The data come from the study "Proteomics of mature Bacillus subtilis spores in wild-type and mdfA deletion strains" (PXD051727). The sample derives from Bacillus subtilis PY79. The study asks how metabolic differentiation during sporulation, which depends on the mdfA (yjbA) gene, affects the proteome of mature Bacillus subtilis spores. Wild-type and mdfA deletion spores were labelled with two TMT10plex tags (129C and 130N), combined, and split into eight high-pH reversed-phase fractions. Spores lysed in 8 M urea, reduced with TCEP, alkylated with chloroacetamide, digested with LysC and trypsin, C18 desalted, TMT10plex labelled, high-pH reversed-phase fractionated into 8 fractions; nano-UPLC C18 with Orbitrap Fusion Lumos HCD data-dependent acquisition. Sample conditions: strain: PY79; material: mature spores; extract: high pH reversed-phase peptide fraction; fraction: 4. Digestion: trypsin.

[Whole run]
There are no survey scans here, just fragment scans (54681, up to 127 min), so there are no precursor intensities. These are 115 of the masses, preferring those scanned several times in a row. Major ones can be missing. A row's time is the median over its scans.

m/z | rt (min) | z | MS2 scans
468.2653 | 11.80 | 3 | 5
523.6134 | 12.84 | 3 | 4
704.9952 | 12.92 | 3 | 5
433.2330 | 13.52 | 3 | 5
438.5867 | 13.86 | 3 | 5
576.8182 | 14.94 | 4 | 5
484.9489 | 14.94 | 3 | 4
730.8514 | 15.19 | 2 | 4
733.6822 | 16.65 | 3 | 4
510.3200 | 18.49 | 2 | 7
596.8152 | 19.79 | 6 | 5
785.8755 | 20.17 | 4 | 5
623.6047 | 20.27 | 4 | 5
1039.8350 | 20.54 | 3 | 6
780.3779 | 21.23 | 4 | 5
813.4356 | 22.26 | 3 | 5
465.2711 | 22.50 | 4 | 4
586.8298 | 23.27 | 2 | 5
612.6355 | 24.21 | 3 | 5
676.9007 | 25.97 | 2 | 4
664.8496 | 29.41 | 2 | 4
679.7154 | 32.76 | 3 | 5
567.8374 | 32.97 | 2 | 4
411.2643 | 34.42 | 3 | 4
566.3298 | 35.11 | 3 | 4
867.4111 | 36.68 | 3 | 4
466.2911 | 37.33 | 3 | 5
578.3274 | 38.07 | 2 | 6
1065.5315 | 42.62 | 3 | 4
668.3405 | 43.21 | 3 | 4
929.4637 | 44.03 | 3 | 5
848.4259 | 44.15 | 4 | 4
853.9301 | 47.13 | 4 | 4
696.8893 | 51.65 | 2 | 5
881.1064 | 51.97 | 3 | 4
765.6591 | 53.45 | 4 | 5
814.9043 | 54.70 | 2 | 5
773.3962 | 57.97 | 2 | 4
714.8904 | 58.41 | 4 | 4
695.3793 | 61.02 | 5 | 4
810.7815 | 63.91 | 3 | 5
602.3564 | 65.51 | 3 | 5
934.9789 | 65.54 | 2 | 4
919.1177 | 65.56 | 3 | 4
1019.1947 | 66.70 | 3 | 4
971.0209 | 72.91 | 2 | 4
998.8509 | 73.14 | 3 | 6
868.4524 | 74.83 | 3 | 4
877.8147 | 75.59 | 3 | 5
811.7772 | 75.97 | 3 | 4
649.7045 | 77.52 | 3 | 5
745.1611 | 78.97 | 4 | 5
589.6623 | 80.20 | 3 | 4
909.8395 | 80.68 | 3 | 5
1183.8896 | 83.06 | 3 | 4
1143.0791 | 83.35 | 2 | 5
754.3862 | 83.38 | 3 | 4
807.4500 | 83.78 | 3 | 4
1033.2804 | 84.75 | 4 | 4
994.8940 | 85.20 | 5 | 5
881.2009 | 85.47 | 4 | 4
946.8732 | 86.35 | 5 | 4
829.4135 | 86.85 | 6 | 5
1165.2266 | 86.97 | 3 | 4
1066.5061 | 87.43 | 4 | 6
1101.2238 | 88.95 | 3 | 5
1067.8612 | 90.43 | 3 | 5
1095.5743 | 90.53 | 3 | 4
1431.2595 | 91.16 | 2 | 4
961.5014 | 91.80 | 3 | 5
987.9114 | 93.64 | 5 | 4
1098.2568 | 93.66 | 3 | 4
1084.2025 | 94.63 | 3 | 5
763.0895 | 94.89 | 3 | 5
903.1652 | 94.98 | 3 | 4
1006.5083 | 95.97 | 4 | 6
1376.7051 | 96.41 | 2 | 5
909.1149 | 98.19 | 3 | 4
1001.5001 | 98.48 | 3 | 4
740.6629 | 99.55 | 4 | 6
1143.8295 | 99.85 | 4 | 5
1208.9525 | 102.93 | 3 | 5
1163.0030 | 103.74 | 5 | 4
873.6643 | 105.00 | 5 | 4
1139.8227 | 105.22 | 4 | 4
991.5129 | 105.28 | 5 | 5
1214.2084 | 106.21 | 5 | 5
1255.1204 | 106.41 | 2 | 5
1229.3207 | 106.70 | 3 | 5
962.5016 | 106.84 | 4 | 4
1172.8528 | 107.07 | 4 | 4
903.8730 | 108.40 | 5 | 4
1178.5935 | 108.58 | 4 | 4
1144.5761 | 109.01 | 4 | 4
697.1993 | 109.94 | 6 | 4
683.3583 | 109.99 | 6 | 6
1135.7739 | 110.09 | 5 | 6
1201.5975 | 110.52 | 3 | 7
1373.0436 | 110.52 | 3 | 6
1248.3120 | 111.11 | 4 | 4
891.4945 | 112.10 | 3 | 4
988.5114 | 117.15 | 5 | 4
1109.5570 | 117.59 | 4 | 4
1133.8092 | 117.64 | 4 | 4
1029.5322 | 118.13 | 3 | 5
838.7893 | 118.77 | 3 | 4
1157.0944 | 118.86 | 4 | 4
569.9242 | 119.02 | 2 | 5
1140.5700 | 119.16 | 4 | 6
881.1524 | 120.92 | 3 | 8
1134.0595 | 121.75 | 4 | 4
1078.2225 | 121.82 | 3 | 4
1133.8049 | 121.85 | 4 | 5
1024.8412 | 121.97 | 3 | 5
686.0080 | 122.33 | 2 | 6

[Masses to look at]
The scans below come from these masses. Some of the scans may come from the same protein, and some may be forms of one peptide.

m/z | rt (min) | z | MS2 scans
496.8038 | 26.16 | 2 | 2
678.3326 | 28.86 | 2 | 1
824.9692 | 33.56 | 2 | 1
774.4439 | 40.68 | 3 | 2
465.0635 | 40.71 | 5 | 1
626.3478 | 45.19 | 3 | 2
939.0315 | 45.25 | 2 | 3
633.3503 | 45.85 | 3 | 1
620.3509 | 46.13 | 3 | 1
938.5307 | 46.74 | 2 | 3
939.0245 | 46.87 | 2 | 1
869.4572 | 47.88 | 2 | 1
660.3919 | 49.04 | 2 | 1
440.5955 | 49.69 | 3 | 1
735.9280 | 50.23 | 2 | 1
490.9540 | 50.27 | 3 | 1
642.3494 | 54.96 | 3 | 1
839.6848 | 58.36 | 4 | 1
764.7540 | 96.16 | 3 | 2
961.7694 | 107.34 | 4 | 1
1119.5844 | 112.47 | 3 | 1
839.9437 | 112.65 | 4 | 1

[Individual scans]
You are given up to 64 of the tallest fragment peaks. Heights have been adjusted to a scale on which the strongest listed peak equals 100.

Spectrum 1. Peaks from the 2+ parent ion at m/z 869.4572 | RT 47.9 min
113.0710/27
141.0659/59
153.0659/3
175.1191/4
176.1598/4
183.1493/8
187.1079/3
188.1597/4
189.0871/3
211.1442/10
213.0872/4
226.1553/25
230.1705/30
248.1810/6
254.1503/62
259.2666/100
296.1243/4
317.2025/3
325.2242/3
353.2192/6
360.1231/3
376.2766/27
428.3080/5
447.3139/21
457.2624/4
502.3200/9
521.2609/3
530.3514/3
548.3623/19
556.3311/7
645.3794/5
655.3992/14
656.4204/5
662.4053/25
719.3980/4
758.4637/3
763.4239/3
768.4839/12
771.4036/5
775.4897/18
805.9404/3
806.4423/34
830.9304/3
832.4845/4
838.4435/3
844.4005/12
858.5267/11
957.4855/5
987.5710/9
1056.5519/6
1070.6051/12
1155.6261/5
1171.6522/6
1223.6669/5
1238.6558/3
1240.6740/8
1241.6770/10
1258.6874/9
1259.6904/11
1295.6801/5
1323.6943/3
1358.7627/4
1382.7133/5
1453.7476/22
Fragment assignments: y1 = 376.28 | y2 = 447.31 | y3 = 548.36 | y4 = 662.41 | y5 = 775.49 | y3-H2O = 530.35 | y4-NH3 = 645.38 | y5-NH3 = 758.46 | y6-CH4SO = 858.53 | y7-CH4SO = 987.57 | cleaved tag = 230.17
Interpretation: [Acetyl]-PLVSM[Oxidation]TEM[Oxidation]LNTAK[TMT6plex] (90%)
Protein: Probable fructose-bisphosphate aldolase (fbaA, P13243)

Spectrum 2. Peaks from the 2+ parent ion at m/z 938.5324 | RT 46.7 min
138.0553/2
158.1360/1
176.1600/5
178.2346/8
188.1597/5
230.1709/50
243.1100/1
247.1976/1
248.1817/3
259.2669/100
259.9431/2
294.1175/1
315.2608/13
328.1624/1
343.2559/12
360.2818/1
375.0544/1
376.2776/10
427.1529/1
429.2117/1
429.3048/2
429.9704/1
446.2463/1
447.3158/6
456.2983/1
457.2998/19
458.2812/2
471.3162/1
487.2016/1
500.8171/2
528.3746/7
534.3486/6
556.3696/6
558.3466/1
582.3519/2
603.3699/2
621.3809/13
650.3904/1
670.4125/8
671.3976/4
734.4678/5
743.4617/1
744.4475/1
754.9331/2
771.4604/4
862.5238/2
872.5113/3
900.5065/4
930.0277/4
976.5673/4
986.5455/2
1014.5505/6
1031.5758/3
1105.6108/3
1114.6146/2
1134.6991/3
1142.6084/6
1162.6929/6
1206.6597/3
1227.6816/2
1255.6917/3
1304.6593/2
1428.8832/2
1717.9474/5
Fragment assignments: y1 = 376.28 | y2 = 447.32 | y3 = 534.35 | y4 = 621.38 | y5 = 734.47 | y6 = 862.52 | y7 = 976.57 | y8 = 1105.61 | y9 = 1206.66 | b1 = 343.26 | b2 = 457.30 | b3 = 556.37 | b4 = 670.41 | b5 = 771.46 | b6 = 900.51 | b7 = 1014.55 | b8 = 1142.61 | b9 = 1255.69 | y4-H2O = 603.37 | a1 = 315.26 | a2 = 429.30 | a3 = 528.37 | a5 = 743.46 | a6 = 872.51 | a8 = 1114.61 | precursor-NH3++ = 930.03 | int. NVN = 328.16 | int. NVNT = 429.21 | cleaved tag = 230.17
Interpretation: [TMT6plex]-INVNTENQISSAK[TMT6plex] (99%)
Protein: Probable fructose-bisphosphate aldolase (fbaA, P13243)

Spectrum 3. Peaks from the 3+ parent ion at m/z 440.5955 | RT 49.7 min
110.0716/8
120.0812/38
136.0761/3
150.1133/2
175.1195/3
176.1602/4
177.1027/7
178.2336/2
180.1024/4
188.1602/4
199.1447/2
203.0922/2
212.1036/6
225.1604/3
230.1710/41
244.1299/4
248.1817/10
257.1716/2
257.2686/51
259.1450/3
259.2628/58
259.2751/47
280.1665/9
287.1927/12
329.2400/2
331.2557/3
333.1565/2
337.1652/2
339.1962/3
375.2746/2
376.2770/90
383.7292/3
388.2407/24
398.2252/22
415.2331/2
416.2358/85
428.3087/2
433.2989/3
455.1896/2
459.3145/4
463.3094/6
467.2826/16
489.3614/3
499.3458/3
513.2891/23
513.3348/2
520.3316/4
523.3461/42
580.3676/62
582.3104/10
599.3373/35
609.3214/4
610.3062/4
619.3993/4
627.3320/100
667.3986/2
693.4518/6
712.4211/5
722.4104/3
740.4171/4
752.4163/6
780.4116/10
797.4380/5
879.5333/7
Fragment assignments: y1 = 376.28 | y2 = 523.35 | y3 = 580.37 | y4 = 693.45 | b1 = 287.19 | b2 = 416.24 | b3 = 513.29 | b4 = 627.33 | b5 = 740.42 | b6 = 797.44 | b2-H2O = 398.23 | b4-H2O = 609.32 | b4-NH3 = 610.31 | b5-H2O = 722.41 | b6-NH3 = 780.41 | a2 = 388.24 | a4 = 599.34 | a5 = 712.42 | int. PN = 212.10 | immonium F = 120.08 | cleaved tag = 230.17
Interpretation: [TMT6plex]-GEPNLGFK[TMT6plex] (99%)
Protein: Probable fructose-bisphosphate aldolase (fbaA, P13243) (or a close relative)

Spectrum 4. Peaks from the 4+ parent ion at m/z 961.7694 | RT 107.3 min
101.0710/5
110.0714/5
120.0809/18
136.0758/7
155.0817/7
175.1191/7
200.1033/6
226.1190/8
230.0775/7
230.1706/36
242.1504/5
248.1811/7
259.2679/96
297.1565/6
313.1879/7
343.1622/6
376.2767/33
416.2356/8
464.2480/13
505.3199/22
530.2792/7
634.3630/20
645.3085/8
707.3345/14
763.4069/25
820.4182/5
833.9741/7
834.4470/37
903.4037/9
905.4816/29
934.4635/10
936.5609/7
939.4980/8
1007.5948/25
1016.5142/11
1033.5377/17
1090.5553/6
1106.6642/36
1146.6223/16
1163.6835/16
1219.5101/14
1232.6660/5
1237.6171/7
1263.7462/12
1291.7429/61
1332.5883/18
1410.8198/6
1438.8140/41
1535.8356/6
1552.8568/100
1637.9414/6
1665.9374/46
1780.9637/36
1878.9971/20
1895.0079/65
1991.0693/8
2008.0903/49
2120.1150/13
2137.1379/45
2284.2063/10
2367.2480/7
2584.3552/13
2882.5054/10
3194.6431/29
Fragment assignments: y1 = 376.28 | y2 = 505.32 | y3 = 634.36 | y4 = 763.41 | y5 = 834.45 | y6 = 905.48 | y7 = 1033.54 | y8 = 1146.62 | b4 = 936.56 | b5 = 1007.59 | b6 = 1106.66 | b7 = 1163.68 | b8 = 1291.74 | b9 = 1438.81 | b10 = 1552.86 | b11 = 1665.94 | b12 = 1780.96 | b13 = 1895.01 | b14 = 2008.09 | b15 = 2137.14 | b16 = 2284.21 | b19 = 2584.36 | y7-NH3 = 1016.51 | b10-NH3 = 1535.84 | b13-NH3++ = 939.50 | b14-NH3 = 1991.07 | b15-NH3 = 2120.12 | b17-H2O = 2367.25 | a8 = 1263.75 | a9 = 1410.82 | a11 = 1637.94 | int. QA = 200.10 | int. N[Deamidated]N = 230.08 | int. LQ = 242.15 | int. QAI = 313.19 | int. NLN[Deamidated] = 343.16 | immonium Q = 101.07 | immonium F = 120.08 | immonium Y = 136.08 | cleaved tag = 230.17
Interpretation: [TMT6plex]-EK[TMT6plex]GYAVGQFNLN[Deamidated]NLEFTQAILQAAEEEK[TMT6plex] at M+1 (90%)
Protein: Probable fructose-bisphosphate aldolase (fbaA, P13243)

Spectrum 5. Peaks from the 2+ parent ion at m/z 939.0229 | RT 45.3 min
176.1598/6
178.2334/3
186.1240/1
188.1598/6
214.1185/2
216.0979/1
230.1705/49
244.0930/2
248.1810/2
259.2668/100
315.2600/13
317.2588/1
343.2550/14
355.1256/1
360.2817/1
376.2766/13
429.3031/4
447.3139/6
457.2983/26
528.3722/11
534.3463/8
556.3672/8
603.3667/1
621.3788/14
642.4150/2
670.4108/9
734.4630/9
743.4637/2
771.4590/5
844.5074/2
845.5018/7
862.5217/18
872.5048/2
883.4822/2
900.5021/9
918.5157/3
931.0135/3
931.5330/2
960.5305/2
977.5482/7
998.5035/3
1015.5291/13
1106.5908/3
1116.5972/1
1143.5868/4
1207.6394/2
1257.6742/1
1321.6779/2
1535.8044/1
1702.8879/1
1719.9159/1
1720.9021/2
Relative to scan 2, this peptide measures about 0.98 Da heavier. Shared peaks include that scan's b5, b6, y1, y2, y3, y4, y5 and y6. Shifted by that mass: scan 2's b7 to 1015.53, b8 to 1143.59, y7 to 977.55, y8 to 1106.59, y9 to 1207.64.
Fragment assignments: y1 = 376.28 | y2 = 447.31 | y3 = 534.35 | y4 = 621.38 | y5 = 734.46 | y6 = 862.52 | y7 = 977.55 | y8 = 1106.59 | y9 = 1207.64 | y10 = 1321.68 | b1 = 343.26 | b2 = 457.30 | b3 = 556.37 | b4 = 670.41 | b5 = 771.46 | b6 = 900.50 | b7 = 1015.53 | b8 = 1143.59 | y4-H2O = 603.37 | y6-H2O = 844.51 | y6-NH3 = 845.50 | y7-NH3 = 960.53 | b6-NH3 = 883.48 | b7-NH3 = 998.50 | a1 = 315.26 | a2 = 429.30 | a3 = 528.37 | a4 = 642.42 | a5 = 743.46 | a6 = 872.50 | int. NV-CO = 186.12 | int. NV = 214.12 | int. NT = 216.10 | int. N[Deamidated]Q = 244.09 | cleaved tag = 230.17
Interpretation: [TMT6plex]-INVNTEN[Deamidated]QISSAK[TMT6plex] (99%)
Protein: Probable fructose-bisphosphate aldolase (fbaA, P13243)

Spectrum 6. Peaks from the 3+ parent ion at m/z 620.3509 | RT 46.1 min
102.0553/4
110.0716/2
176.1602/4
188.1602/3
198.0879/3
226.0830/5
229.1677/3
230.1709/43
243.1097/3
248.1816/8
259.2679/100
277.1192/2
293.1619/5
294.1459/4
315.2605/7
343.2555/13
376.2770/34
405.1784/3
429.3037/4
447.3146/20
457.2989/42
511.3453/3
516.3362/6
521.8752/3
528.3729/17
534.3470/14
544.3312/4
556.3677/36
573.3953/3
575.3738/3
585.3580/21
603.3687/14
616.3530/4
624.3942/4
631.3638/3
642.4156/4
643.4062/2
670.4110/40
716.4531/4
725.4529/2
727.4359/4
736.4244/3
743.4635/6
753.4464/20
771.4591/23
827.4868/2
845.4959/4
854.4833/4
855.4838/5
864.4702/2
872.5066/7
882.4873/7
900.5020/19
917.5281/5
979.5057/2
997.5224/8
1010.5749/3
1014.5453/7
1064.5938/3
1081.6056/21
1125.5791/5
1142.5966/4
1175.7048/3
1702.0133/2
Against scan 2, this peptide measures about 17.02 Da lighter. Shared peaks include that scan's b3, b4, b5, b6, b7, y1, y2 and y3. Moved by the same mass: scan 2's b8 to 1125.58, y6 to 845.50.
Fragment assignments: y1 = 376.28 | y2 = 447.31 | y3 = 534.35 | y6 = 845.50 | b1 = 343.26 | b2 = 457.30 | b3 = 556.37 | b4 = 670.41 | b5 = 771.46 | b6 = 900.50 | b7 = 1014.55 | b8 = 1125.58 | y3-H2O = 516.34 | y4-H2O = 603.37 | y5-H2O = 716.45 | y6-H2O = 827.49 | b5-H2O = 753.45 | b6-H2O = 882.49 | b7-NH3 = 997.52 | a1 = 315.26 | a2 = 429.30 | a3 = 528.37 | a4 = 642.42 | a5 = 743.46 | a6 = 872.51 | int. NQ[Ammonia-loss]-CO = 198.09 | int. NQ[Ammonia-loss] = 226.08 | immonium E = 102.06 | cleaved tag = 230.17
Interpretation: [TMT6plex]-INVNTENQ[Ammonia-loss]ISSAK[TMT6plex] (55%); [TMT6plex]-INVNTEN[Ammonia-loss]QISSAK[TMT6plex] (20%)
The doubt is over which residue is modified.
Protein: Probable fructose-bisphosphate aldolase (fbaA, P13243), if the peptide is right

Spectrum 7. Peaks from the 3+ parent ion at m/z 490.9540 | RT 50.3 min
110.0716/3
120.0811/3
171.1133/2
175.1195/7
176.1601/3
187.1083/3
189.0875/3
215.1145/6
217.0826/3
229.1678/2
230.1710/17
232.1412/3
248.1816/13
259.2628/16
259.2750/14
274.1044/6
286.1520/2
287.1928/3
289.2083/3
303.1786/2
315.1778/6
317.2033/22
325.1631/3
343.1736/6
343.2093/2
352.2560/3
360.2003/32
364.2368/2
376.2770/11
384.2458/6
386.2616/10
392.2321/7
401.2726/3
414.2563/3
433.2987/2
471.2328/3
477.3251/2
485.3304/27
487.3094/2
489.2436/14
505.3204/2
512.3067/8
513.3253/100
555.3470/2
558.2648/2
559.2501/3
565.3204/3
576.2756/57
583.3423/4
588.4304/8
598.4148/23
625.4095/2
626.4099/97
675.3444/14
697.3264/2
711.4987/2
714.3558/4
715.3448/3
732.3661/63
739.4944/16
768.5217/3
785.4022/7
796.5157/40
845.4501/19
Fragment assignments: y1 = 175.12 | y2 = 232.14 | y3 = 303.18 | y4 = 360.20 | y5 = 489.24 | y6 = 576.28 | y7 = 675.34 | y8 = 732.37 | y9 = 845.45 | b1 = 317.20 | b2 = 414.26 | b3 = 513.33 | b4 = 626.41 | b5 = 739.49 | b6 = 796.52 | y2-NH3 = 215.11 | y3-NH3 = 286.15 | y4-NH3 = 343.17 | y5-H2O = 471.23 | y6-H2O = 558.26 | y6-NH3 = 559.25 | y8-H2O = 714.36 | y8-NH3 = 715.34 | a1 = 289.21 | a2 = 386.26 | a3 = 485.33 | a4 = 598.41 | a5 = 711.50 | a6 = 768.52 | int. LG = 171.11 | int. VS = 187.11 | int. SE-CO = 189.09 | int. SE = 217.08 | int. SEG = 274.10 | cleaved tag = 230.17
Interpretation: [TMT6plex]-SPVILGVSEGAGR (99%)
Protein: Probable fructose-bisphosphate aldolase (fbaA, P13243)

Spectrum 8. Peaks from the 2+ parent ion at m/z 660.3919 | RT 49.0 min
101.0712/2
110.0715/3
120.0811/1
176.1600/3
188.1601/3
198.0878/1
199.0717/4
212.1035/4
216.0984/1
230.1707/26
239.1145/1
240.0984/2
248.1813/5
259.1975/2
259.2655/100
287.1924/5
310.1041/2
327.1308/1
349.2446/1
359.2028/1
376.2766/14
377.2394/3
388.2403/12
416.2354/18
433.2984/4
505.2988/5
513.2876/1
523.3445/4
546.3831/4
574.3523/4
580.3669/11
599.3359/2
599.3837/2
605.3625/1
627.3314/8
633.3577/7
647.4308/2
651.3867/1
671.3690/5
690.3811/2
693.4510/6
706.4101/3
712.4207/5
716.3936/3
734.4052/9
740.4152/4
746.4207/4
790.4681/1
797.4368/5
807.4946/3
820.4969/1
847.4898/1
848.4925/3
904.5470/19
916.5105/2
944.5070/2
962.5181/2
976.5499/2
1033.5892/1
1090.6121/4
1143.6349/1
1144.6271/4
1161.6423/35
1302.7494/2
Same neutral mass as scan 3, at another charge. Shared peaks include scan 3's b3, b4, b5, b6, y1, y2, y3 and y4.
Fragment assignments: y1 = 376.28 | y2 = 523.34 | y3 = 580.37 | y4 = 693.45 | y5 = 807.49 | y6 = 904.55 | y7 = 1033.59 | b1 = 287.19 | b2 = 416.24 | b3 = 513.29 | b4 = 627.33 | b5 = 740.42 | b6 = 797.44 | b7 = 944.51 | y5-NH3 = 790.47 | a1 = 259.20 | a2 = 388.24 | a4 = 599.34 | a5 = 712.42 | a7 = 916.51 | precursor-H2O++ = 651.39 | immonium F = 120.08 | cleaved tag = 230.17
Interpretation: [TMT6plex]-GEPNLGFK[TMT6plex] (99%)
Protein: Probable fructose-bisphosphate aldolase (fbaA, P13243) (or a close relative)

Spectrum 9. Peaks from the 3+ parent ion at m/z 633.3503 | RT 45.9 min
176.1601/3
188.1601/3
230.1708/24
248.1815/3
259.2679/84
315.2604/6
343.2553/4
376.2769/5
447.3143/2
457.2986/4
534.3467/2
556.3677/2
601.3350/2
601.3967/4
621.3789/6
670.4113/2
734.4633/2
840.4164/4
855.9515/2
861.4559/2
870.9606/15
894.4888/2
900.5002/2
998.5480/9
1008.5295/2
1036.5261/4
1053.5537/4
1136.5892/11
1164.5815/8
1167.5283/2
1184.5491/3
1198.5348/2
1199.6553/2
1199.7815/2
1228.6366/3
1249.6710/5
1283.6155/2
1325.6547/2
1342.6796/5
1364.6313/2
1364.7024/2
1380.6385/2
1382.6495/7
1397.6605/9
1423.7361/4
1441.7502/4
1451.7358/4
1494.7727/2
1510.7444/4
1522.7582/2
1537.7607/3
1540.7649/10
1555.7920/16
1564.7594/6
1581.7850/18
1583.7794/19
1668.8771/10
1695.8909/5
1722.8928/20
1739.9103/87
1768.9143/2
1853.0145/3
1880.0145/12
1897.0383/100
Fragment assignments: nothing assigned
Interpretation: no confident match

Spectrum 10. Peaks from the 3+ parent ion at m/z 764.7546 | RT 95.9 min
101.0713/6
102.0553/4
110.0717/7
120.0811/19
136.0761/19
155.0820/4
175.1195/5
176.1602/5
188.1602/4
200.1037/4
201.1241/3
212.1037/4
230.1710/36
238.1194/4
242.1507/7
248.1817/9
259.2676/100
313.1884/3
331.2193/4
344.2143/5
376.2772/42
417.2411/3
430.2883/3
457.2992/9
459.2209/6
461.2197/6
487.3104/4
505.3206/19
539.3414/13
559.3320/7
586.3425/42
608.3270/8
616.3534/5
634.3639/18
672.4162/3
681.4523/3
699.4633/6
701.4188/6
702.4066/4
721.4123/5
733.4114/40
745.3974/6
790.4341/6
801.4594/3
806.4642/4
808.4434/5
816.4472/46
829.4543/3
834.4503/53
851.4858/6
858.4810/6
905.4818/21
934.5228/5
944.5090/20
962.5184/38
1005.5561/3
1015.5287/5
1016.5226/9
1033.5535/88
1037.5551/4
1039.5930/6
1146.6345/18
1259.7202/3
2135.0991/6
Fragment assignments: y1 = 376.28 | y2 = 505.32 | y3 = 634.36 | y6 = 905.48 | b1 = 344.21 | b2 = 457.30 | b3 = 586.34 | b4 = 733.41 | b6 = 962.52 | b7 = 1033.55 | b8 = 1146.63 | b9 = 1259.72 | y2-H2O = 487.31 | y3-H2O = 616.35 | y4-H2O = 745.40 | b5-H2O = 816.45 | b6-H2O = 944.51 | b7-NH3 = 1016.52 | a6 = 934.52 | a7 = 1005.56 | int. QA = 200.10 | int. LQ = 242.15 | int. QAI = 313.19 | immonium Q = 101.07 | immonium E = 102.06 | immonium F = 120.08 | cleaved tag = 230.17
Interpretation: [TMT6plex]-NLEFTQAILQAAEEEK[TMT6plex] (99%)
Protein: Probable fructose-bisphosphate aldolase (fbaA, P13243)

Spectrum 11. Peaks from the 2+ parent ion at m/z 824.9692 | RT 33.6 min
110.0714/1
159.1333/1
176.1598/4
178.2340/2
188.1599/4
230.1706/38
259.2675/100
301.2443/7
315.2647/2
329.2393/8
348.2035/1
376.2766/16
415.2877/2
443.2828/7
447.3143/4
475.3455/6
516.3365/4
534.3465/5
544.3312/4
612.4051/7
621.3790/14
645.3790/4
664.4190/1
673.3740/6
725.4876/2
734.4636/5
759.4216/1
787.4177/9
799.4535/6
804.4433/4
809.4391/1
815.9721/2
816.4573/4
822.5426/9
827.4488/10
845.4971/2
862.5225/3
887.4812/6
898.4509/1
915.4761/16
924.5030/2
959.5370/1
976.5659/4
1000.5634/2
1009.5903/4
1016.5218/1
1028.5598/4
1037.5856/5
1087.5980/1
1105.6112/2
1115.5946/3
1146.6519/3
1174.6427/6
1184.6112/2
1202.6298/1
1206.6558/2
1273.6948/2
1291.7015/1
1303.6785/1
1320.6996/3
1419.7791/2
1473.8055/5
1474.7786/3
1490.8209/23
Relative to scan 2, this peptide measures about 227.13 Da lighter. The peaks in common include that scan's y2, y3, y4, y5, y6, y7, y8 and y9. Moved by the same mass: scan 2's b3 to 329.24 (b1 here), b4 to 443.28 (b2 here), b5 to 544.33 (b3 here), b6 to 673.37 (b4 here), b7 to 787.42 (b5 here).
Fragment assignments: y1 = 376.28 | y2 = 447.31 | y3 = 534.35 | y4 = 621.38 | y5 = 734.46 | y6 = 862.52 | y7 = 976.57 | y8 = 1105.61 | y9 = 1206.66 | y10 = 1320.70 | b1 = 329.24 | b2 = 443.28 | b3 = 544.33 | b4 = 673.37 | b5 = 787.42 | b6 = 915.48 | b7 = 1028.56 | b8 = 1115.59 | b9 = 1202.63 | y6-NH3 = 845.50 | y7-NH3 = 959.54 | y8-H2O = 1087.60 | y10-NH3 = 1303.68 | b6-NH3 = 898.45 | b9-H2O = 1184.61 | a1 = 301.24 | a2 = 415.29 | a3 = 516.34 | a4 = 645.38 | a5 = 759.42 | a6 = 887.48 | a7 = 1000.56 | precursor-H2O++ = 815.97 | precursor-NH3++ = 816.46 | cleaved tag = 230.17
Interpretation: [TMT6plex]-VNTENQISSAK[TMT6plex] (99%)
Protein: Probable fructose-bisphosphate aldolase (fbaA, P13243)

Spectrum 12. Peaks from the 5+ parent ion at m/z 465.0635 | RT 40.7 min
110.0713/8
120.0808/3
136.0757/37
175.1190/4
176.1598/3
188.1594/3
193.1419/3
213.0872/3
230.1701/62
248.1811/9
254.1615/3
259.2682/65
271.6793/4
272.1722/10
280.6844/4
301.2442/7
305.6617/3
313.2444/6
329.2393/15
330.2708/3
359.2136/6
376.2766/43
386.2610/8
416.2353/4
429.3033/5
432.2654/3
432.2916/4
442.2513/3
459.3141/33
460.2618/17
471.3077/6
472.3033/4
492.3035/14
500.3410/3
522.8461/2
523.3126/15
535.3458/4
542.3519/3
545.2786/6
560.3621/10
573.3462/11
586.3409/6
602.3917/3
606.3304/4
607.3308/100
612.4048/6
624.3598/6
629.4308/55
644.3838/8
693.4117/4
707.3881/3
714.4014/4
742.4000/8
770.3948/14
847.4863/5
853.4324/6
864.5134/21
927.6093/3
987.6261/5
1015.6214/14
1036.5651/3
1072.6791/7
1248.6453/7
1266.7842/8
Fragment assignments: y1 = 376.28 | y3 = 629.43 | y6 = 1036.57 | y8 = 1248.65 | b1 = 359.21 | b2 = 460.26 | b3 = 573.35 | b4 = 644.38 | b6 = 1072.68 | y3-NH3 = 612.40 | b2-H2O = 442.25 | a2 = 432.27 | int. AAK[TMT6plex] = 500.34 | immonium Y = 136.08 | cleaved tag = 230.17
Interpretation: [TMT6plex]-ETLAAK[TMT6plex]PDEYDPRK[TMT6plex] at M+1 (90%)
Protein: Probable fructose-bisphosphate aldolase (fbaA, P13243)

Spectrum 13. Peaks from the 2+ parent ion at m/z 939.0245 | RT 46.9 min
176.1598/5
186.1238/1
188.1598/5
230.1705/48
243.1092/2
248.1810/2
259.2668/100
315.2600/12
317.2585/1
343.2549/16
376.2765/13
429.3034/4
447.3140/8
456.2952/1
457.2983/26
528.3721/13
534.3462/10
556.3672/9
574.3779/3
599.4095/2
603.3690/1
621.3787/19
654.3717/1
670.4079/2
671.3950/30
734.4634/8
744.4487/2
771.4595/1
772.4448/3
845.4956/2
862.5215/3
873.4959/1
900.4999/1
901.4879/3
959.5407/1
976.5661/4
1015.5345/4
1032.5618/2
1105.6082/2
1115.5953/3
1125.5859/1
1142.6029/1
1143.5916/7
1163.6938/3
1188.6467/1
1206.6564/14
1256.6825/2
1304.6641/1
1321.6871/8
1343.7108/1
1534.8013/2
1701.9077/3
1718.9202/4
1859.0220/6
Same precursor as scan 5, but 2 min later. A modification may sit on another residue here, which would move the fragments between the two sites. Recurring here: that scan's b8, y1, y2, y3, y4, y5, y6 and y10.
Fragment assignments: y1 = 376.28 | y2 = 447.31 | y3 = 534.35 | y4 = 621.38 | y5 = 734.46 | y6 = 862.52 | y7 = 976.57 | y8 = 1105.61 | y9 = 1206.66 | y10 = 1321.69 | y12 = 1534.80 | b1 = 343.25 | b2 = 457.30 | b3 = 556.37 | b4 = 671.40 | b5 = 772.44 | b6 = 901.49 | b7 = 1015.53 | b8 = 1143.59 | b9 = 1256.68 | b10 = 1343.71 | y4-H2O = 603.37 | y6-NH3 = 845.50 | y7-NH3 = 959.54 | y9-H2O = 1188.65 | y10-NH3 = 1304.66 | b4-NH3 = 654.37 | b8-H2O = 1125.59 | a1 = 315.26 | a2 = 429.30 | a3 = 528.37 | a5 = 744.45 | a6 = 873.50 | a8 = 1115.60 | int. NQ = 243.11 | cleaved tag = 230.17
Interpretation: [TMT6plex]-INVN[Deamidated]TENQISSAK[TMT6plex] (99%)
Protein: Probable fructose-bisphosphate aldolase (fbaA, P13243)

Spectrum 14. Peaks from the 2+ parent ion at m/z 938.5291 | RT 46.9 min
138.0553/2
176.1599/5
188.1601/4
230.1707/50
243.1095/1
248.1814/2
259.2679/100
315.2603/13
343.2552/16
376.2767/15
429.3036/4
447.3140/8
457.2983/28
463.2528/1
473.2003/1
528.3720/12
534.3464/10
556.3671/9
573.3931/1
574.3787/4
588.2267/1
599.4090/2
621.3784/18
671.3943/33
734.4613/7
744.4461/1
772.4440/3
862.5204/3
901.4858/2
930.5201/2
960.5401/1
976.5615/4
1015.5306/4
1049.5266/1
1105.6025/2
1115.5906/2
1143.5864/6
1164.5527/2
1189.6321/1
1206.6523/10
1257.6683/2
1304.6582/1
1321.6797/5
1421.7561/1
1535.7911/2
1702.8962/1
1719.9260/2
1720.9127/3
Same precursor as scan 2 and at about the same time. Recurring here: that scan's y2, y3, y4, y5, y6, y7, y8 and y9.
Fragment assignments: y1 = 376.28 | y2 = 447.31 | y3 = 534.35 | y4 = 621.38 | y5 = 734.46 | y6 = 862.52 | y7 = 976.56 | y8 = 1105.60 | y9 = 1206.65 | b1 = 343.26 | b2 = 457.30 | b3 = 556.37 | y9-NH3 = 1189.63 | a1 = 315.26 | a2 = 429.30 | a3 = 528.37 | int. TENQ = 473.20 | cleaved tag = 230.17
Interpretation: [TMT6plex]-INVNTENQISSAK[TMT6plex] (99%)
Protein: Probable fructose-bisphosphate aldolase (fbaA, P13243)

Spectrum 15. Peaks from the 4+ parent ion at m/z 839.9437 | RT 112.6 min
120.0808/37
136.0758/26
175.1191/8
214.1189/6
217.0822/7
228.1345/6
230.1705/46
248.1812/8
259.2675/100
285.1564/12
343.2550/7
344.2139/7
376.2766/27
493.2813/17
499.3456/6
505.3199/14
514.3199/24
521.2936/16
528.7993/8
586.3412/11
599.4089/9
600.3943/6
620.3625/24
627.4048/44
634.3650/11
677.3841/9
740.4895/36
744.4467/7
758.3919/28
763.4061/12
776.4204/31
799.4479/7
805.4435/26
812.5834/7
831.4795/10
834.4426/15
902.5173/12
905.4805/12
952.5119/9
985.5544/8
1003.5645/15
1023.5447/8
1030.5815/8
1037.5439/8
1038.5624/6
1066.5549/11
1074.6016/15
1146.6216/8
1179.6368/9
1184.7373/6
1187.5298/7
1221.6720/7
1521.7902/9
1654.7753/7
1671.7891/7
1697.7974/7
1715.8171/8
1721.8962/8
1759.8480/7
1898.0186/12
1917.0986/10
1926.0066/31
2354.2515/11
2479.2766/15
Fragment assignments: y1 = 376.28 | y2 = 505.32 | y3 = 634.37 | y4 = 763.41 | y5 = 834.44 | y6 = 905.48 | y8 = 1146.62 | b3 = 521.29 | b4 = 620.36 | b5 = 677.38 | b6 = 805.44 | b7 = 952.51 | b8 = 1066.55 | b9 = 1179.64 | b12 = 1521.79 | y16-H2O++ = 1023.54 | a8 = 1038.56 | int. AVG = 228.13 | int. VGQ = 285.16 | immonium F = 120.08 | immonium Y = 136.08 | cleaved tag = 230.17
Interpretation: [TMT6plex]-GYAVGQFNLNN[Deamidated]LEFTQAILQAAEEEK[TMT6plex] (35%); [TMT6plex]-GYAVGQFNLN[Deamidated]NLEFTQAILQAAEEEK[TMT6plex] (30%); [TMT6plex]-GYAVGQFNLNNLEFTQAILQAAEEEK[TMT6plex] at M+1 (20%)
Either deamidation, or the instrument picked a heavier isotope.
Protein: Probable fructose-bisphosphate aldolase (fbaA, P13243)

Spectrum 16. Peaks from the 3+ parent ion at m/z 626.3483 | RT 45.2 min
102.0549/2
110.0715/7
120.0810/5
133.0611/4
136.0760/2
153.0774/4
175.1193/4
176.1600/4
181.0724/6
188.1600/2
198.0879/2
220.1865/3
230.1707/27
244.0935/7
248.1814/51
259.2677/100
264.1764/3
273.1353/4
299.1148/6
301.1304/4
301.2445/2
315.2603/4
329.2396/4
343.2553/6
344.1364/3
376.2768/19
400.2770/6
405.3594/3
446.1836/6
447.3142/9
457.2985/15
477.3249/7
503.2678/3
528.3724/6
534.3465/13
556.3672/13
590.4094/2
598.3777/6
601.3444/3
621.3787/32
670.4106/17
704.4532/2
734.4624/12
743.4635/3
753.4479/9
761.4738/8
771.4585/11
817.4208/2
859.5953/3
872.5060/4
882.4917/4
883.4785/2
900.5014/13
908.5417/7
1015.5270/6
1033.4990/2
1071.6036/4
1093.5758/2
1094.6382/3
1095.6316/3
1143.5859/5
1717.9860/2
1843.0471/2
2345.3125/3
Same neutral mass as scan 5, in a different charge state and at about the same time. Recurring here: scan 5's b6, b7, b8, y1, y2, y3, y4 and y5.
Fragment assignments: y1 = 376.28 | y2 = 447.31 | y3 = 534.35 | y4 = 621.38 | y5 = 734.46 | b1 = 343.26 | b2 = 457.30 | b3 = 556.37 | b4 = 670.41 | b5 = 771.46 | b6 = 900.50 | b7 = 1015.53 | b8 = 1143.59 | b5-H2O = 753.45 | b6-H2O = 882.49 | b6-NH3 = 883.48 | a1 = 315.26 | a3 = 528.37 | a5 = 743.46 | a6 = 872.51 | immonium E = 102.05 | cleaved tag = 230.17
Interpretation: [TMT6plex]-INVNTEN[Deamidated]QISSAK[TMT6plex] (98%)
Protein: Probable fructose-bisphosphate aldolase (fbaA, P13243)

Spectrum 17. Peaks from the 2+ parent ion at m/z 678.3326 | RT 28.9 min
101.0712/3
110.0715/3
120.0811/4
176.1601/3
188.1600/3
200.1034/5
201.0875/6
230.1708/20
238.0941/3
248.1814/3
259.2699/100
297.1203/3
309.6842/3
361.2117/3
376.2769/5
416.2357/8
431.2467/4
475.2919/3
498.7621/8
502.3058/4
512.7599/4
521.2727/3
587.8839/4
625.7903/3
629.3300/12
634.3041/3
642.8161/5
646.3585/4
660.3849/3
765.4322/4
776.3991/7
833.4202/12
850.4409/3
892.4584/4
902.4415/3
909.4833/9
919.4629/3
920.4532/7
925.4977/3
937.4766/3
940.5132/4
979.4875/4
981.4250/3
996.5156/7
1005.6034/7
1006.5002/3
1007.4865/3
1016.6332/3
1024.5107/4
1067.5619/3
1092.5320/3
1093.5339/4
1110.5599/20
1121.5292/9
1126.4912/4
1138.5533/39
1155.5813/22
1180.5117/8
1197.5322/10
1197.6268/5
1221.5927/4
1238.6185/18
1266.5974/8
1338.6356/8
Fragment assignments: b1 = 361.21 | b3 = 646.36 | b5 = 850.44 | b6 = 937.48 | b7 = 1024.51 | b7++ = 512.76 | b8 = 1138.55 | b9 = 1266.60 | y2-H2O = 200.10 | y2-NH3 = 201.09 | b3-NH3 = 629.33 | b4-NH3 = 776.40 | b5-NH3 = 833.42 | b6-H2O = 919.46 | b6-NH3 = 920.45 | b7-H2O = 1006.50 | b7-NH3 = 1007.49 | b8-NH3 = 1121.53 | a6 = 909.48 | a7 = 996.52 | a8 = 1110.56 | a9 = 1238.62 | immonium Q = 101.07 | immonium F = 120.08 | cleaved tag = 230.17
Interpretation: [TMT6plex]-MREFGSSNQA (99%)
Protein: Probable fructose-bisphosphate aldolase (fbaA, P13243)

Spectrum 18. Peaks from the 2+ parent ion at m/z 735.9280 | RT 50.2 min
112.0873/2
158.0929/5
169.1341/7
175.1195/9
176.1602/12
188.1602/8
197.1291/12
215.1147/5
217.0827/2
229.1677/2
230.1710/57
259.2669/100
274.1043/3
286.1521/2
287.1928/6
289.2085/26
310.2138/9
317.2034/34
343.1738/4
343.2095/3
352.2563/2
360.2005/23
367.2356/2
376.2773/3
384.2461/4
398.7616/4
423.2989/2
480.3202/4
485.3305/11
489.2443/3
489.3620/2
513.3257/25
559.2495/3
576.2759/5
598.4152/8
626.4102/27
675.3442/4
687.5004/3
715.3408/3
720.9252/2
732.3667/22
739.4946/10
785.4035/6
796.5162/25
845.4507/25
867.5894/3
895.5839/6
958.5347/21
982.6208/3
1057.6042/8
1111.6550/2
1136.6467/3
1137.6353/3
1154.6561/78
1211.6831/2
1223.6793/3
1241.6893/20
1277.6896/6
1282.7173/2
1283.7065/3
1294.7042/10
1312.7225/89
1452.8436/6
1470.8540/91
The same neutral mass as scan 7, in a different charge state and at about the same time. Shared peaks include that scan's b6, y1, y4, y5, y6, y7, y8 and y9.
Fragment assignments: y1 = 175.12 | y4 = 360.20 | y5 = 489.24 | y6 = 576.28 | y7 = 675.34 | y8 = 732.37 | y9 = 845.45 | y10 = 958.53 | y11 = 1057.60 | y12 = 1154.66 | b1 = 317.20 | b3 = 513.33 | b4 = 626.41 | b5 = 739.49 | b6 = 796.52 | b7 = 895.58 | b8 = 982.62 | b9 = 1111.66 | y1-NH3 = 158.09 | y2-NH3 = 215.11 | y3-NH3 = 286.15 | y4-NH3 = 343.17 | y6-NH3 = 559.25 | y8-NH3 = 715.34 | y12-H2O = 1136.65 | y12-NH3 = 1137.64 | a1 = 289.21 | a3 = 485.33 | a4 = 598.42 | a7 = 867.59 | precursor = 1470.85 | int. PV-CO = 169.13 | int. PV = 197.13 | int. SE = 217.08 | int. SEG = 274.10 | int. PVI = 310.21 | int. PVIL = 423.30 | int. PVILG = 480.32 | immonium R-NH3 = 112.09 | cleaved tag = 230.17
Interpretation: [TMT6plex]-SPVILGVSEGAGR (99%)
Protein: Probable fructose-bisphosphate aldolase (fbaA, P13243)

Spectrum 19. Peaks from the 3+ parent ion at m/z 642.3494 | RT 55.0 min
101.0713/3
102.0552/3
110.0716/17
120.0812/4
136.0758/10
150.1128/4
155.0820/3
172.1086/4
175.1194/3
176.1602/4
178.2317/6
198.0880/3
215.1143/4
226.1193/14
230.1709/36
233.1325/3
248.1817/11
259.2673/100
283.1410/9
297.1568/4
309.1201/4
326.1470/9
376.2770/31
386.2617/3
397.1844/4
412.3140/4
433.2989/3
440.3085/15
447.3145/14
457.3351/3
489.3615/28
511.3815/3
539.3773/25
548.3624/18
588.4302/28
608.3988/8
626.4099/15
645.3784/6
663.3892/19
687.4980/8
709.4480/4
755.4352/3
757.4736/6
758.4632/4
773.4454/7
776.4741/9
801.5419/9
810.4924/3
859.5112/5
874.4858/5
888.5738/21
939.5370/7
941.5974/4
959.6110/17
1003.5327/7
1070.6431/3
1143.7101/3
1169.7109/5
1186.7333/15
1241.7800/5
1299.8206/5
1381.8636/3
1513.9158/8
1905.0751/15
Relative to scan 1, the neutral mass is about 187.13 Da heavier. Shared peaks include scan 1's y1, y2 and y3.
Fragment assignments: y1 = 376.28 | y2 = 447.31 | y3 = 548.36 | b2 = 440.31 | b3 = 539.38 | b4 = 626.41 | b5 = 773.45 | b6 = 874.49 | b7 = 1003.53 | y4-NH3 = 645.38 | y5-H2O = 757.47 | y5-NH3 = 758.46 | b4-H2O = 608.40 | b5-CH4SO = 709.45 | b5-H2O = 755.44 | b6-CH4SO = 810.49 | b7-CH4SO = 939.54 | a2 = 412.31 | a3 = 511.38 | immonium E = 102.06 | cleaved tag = 230.17
Interpretation: [TMT6plex]-PLVSM[Oxidation]TEM[Oxidation]LNTAK[TMT6plex] (90%)
Protein: Probable fructose-bisphosphate aldolase (fbaA, P13243)

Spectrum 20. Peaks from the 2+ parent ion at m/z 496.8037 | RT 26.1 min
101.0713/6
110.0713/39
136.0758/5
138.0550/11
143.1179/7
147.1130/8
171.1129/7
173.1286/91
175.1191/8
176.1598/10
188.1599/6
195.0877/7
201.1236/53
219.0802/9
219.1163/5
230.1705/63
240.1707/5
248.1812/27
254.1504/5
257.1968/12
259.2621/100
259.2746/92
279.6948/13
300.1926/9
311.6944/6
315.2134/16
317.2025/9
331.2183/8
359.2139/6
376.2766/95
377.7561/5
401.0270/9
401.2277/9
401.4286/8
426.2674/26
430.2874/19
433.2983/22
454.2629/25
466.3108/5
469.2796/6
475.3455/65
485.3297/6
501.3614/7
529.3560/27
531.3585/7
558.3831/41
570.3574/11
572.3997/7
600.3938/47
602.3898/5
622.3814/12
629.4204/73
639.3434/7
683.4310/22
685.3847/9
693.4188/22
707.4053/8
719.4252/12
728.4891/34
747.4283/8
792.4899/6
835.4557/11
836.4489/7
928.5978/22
Fragment assignments: y1 = 376.28 | y2 = 475.35 | y3 = 622.38 | y4 = 693.42 | y5 = 792.49 | b2 = 201.12 | b3 = 300.19 | y3-CH4SO = 558.38 | y4-CH4SO = 629.42 | y5-CH4SO = 728.49 | a2 = 173.13 | cleaved tag = 230.17
Interpretation: TVVAM[Oxidation]VK[TMT6plex] (99%)
Protein: Probable fructose-bisphosphate aldolase (fbaA, P13243)

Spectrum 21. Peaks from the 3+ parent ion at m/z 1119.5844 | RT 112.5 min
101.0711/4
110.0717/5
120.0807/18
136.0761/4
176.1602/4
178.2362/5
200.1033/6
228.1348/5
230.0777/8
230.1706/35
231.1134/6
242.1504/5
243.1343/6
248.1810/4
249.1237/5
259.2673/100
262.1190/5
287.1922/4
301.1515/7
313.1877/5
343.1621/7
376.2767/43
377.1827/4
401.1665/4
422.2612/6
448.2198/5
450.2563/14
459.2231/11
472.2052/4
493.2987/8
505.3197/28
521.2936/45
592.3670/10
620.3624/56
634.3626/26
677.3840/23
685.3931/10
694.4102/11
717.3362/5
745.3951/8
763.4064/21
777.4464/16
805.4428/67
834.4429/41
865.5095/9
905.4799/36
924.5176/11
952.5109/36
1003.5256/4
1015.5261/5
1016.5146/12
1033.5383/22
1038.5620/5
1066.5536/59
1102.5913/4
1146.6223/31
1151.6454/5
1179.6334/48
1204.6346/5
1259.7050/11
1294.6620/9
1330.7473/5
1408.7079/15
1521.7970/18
Relative to scan 10, this peptide measures about 1064.49 Da heavier. The peaks in common include that scan's y1, y2, y3 and y6. Moved by the same mass: that scan's b1 to 1408.71 (b11 here), b2 to 1521.80 (b12 here).
Fragment assignments: y1 = 376.28 | y2 = 505.32 | y3 = 634.36 | y4 = 763.41 | y5 = 834.44 | y6 = 905.48 | y7 = 1033.54 | y8 = 1146.62 | y9 = 1259.71 | y10 = 1330.75 | b1 = 287.19 | b2 = 450.26 | b3 = 521.29 | b4 = 620.36 | b5 = 677.38 | b6 = 805.44 | b7 = 952.51 | b8 = 1066.55 | b9 = 1179.63 | b10 = 1294.66 | b11 = 1408.71 | b12 = 1521.80 | y4-H2O = 745.40 | y7-H2O = 1015.53 | y7-NH3 = 1016.51 | a2 = 422.26 | a3 = 493.30 | a4 = 592.37 | a6 = 777.45 | a7 = 924.52 | a8 = 1038.56 | a9 = 1151.65 | int. QA = 200.10 | int. NL = 228.13 | int. N[Deamidated]N = 230.08 | int. FT-H2O = 231.11 | int. LQ = 242.15 | int. LE = 243.13 | int. FT = 249.12 | int. FN = 262.12 | int. TQA = 301.15 | int. QAI = 313.19 | int. NLN[Deamidated] = 343.16 | int. FTQ = 377.18 | int. AAEE = 401.17 | int. FTQA = 448.22 | int. N[Deamidated]NLE = 472.21 | immonium Q = 101.07 | immonium F = 120.08 | immonium Y = 136.08 | cleaved tag = 230.17
Interpretation: [TMT6plex]-GYAVGQFNLN[Deamidated]NLEFTQAILQAAEEEK[TMT6plex] (80%); [TMT6plex]-GYAVGQFNLNN[Deamidated]LEFTQAILQAAEEEK[TMT6plex] (10%)
Protein: Probable fructose-bisphosphate aldolase (fbaA, P13243)

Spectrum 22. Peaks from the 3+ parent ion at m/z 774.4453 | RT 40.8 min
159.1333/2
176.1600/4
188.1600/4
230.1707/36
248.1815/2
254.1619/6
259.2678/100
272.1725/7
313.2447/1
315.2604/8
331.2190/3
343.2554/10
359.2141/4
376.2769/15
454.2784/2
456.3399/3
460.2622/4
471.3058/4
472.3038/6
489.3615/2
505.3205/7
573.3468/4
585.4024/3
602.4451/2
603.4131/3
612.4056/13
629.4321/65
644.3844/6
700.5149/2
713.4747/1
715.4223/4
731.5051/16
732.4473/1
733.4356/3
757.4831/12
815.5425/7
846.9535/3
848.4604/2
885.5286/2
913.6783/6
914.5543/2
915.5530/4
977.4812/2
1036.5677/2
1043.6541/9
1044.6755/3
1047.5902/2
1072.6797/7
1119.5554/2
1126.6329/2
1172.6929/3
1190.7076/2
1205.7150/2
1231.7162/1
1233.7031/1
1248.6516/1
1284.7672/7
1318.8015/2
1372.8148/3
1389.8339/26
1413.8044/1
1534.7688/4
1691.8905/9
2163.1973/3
Fragment assignments: y1 = 376.28 | y3 = 629.43 | y6 = 1036.57 | y8 = 1248.65 | b1 = 359.21 | b2 = 460.26 | b3 = 573.35 | b4 = 644.38 | b5 = 715.42 | b6 = 1072.68 | b8 = 1284.77 | b9 = 1413.80 | b11 = 1691.89 | y3-NH3 = 612.41 | a1 = 331.22 | cleaved tag = 230.17
Interpretation: [TMT6plex]-ETLAAK[TMT6plex]PDEYDPRK[TMT6plex] at M+1 (99%)
Protein: Probable fructose-bisphosphate aldolase (fbaA, P13243)

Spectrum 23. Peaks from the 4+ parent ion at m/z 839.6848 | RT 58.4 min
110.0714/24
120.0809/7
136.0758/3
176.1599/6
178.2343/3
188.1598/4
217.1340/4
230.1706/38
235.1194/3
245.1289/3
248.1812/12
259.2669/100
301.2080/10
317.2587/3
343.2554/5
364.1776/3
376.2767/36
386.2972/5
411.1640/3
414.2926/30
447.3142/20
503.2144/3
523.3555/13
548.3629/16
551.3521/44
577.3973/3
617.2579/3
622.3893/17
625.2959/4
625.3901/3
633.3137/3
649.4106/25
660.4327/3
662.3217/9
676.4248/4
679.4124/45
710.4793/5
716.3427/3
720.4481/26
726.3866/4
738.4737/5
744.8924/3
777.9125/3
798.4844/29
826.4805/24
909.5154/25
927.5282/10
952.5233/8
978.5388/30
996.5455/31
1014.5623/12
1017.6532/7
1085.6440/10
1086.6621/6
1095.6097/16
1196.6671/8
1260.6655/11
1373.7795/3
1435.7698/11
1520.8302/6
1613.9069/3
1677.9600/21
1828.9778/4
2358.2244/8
Fragment assignments: y1 = 376.28 | y2 = 447.31 | y3 = 548.36 | y4 = 649.41 | y5 = 720.45 | y11 = 1435.77 | b1 = 301.21 | b2 = 414.29 | b3 = 551.35 | b4 = 622.39 | b5 = 679.41 | b6 = 826.48 | b7 = 927.53 | b8 = 1014.56 | b10 = 1260.67 | b12++ = 744.89 | y12-H2O++ = 777.91 | b7-H2O = 909.52 | b8-H2O = 996.55 | b9-H2O = 1095.61 | b10-CH4SO = 1196.67 | a2 = 386.30 | a3 = 523.36 | a6 = 798.48 | int. PF-CO = 217.13 | int. HP = 235.12 | int. PF = 245.13 | int. DASH = 411.16 | int. PFEE = 503.21 | int. PFEEN = 617.26 | immonium H = 110.07 | immonium F = 120.08 | cleaved tag = 230.17
Interpretation: [TMT6plex]-AIHAGFTSVM[Oxidation]IDASHHPFEENVATTAK[TMT6plex] (99%)
Protein: Probable fructose-bisphosphate aldolase (fbaA, P13243)

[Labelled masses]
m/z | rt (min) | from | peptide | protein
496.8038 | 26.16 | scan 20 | TVVAM[Oxidation]VK[TMT6plex] | fbaA
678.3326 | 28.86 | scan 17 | [TMT6plex]-MREFGSSNQA | fbaA
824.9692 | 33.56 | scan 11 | [TMT6plex]-VNTENQISSAK[TMT6plex] | fbaA
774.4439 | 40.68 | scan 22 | [TMT6plex]-ETLAAK[TMT6plex]PDEYDPRK[TMT6plex] at M+1 | fbaA
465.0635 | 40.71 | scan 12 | [TMT6plex]-ETLAAK[TMT6plex]PDEYDPRK[TMT6plex] at M+1 | fbaA
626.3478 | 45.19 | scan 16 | [TMT6plex]-INVNTEN[Deamidated]QISSAK[TMT6plex] | fbaA
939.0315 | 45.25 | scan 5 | [TMT6plex]-INVNTEN[Deamidated]QISSAK[TMT6plex] | fbaA
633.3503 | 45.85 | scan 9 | unlabelled | -
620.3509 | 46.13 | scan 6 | [TMT6plex]-INVNTENQ[Ammonia-loss]ISSAK[TMT6plex] (uncertain) | fbaA, if the peptide is right
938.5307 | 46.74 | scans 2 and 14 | [TMT6plex]-INVNTENQISSAK[TMT6plex] | fbaA
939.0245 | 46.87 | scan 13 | [TMT6plex]-INVN[Deamidated]TENQISSAK[TMT6plex] | fbaA
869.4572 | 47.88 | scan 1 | [Acetyl]-PLVSM[Oxidation]TEM[Oxidation]LNTAK[TMT6plex] | fbaA
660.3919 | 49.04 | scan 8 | [TMT6plex]-GEPNLGFK[TMT6plex] | fbaA (or a close relative)
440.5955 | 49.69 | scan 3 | [TMT6plex]-GEPNLGFK[TMT6plex] | fbaA (or a close relative)
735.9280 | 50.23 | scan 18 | [TMT6plex]-SPVILGVSEGAGR | fbaA
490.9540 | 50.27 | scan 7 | [TMT6plex]-SPVILGVSEGAGR | fbaA
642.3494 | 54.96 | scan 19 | [TMT6plex]-PLVSM[Oxidation]TEM[Oxidation]LNTAK[TMT6plex] | fbaA
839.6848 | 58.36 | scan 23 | [TMT6plex]-AIHAGFTSVM[Oxidation]IDASHHPFEENVATTAK[TMT6plex] | fbaA
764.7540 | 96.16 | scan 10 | [TMT6plex]-NLEFTQAILQAAEEEK[TMT6plex] | fbaA
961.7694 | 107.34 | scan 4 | [TMT6plex]-EK[TMT6plex]GYAVGQFNLN[Deamidated]NLEFTQAILQAAEEEK[TMT6plex] at M+1 | fbaA
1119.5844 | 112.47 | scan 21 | [TMT6plex]-GYAVGQFNLN[Deamidated]NLEFTQAILQAAEEEK[TMT6plex] (uncertain) | fbaA
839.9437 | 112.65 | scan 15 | [TMT6plex]-GYAVGQFNLNN[Deamidated]LEFTQAILQAAEEEK[TMT6plex] (uncertain) | fbaA

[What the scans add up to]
- Scans 1, 2, 3, 4, 5, 7, 8, 10, 11, 12, 13, 14, 15, 16, 17, 18, 19, 20, 21, 22 and 23: 12 peptides of Probable fructose-bisphosphate aldolase (fbaA, P13243). These scans cover residues 2-55, 62-68, 96-122, 186-193, 230-242, 246-259 and 276-285 of its 285 residues. 1 of the peptides could also come from a close relative. Scan 6 may belong here too.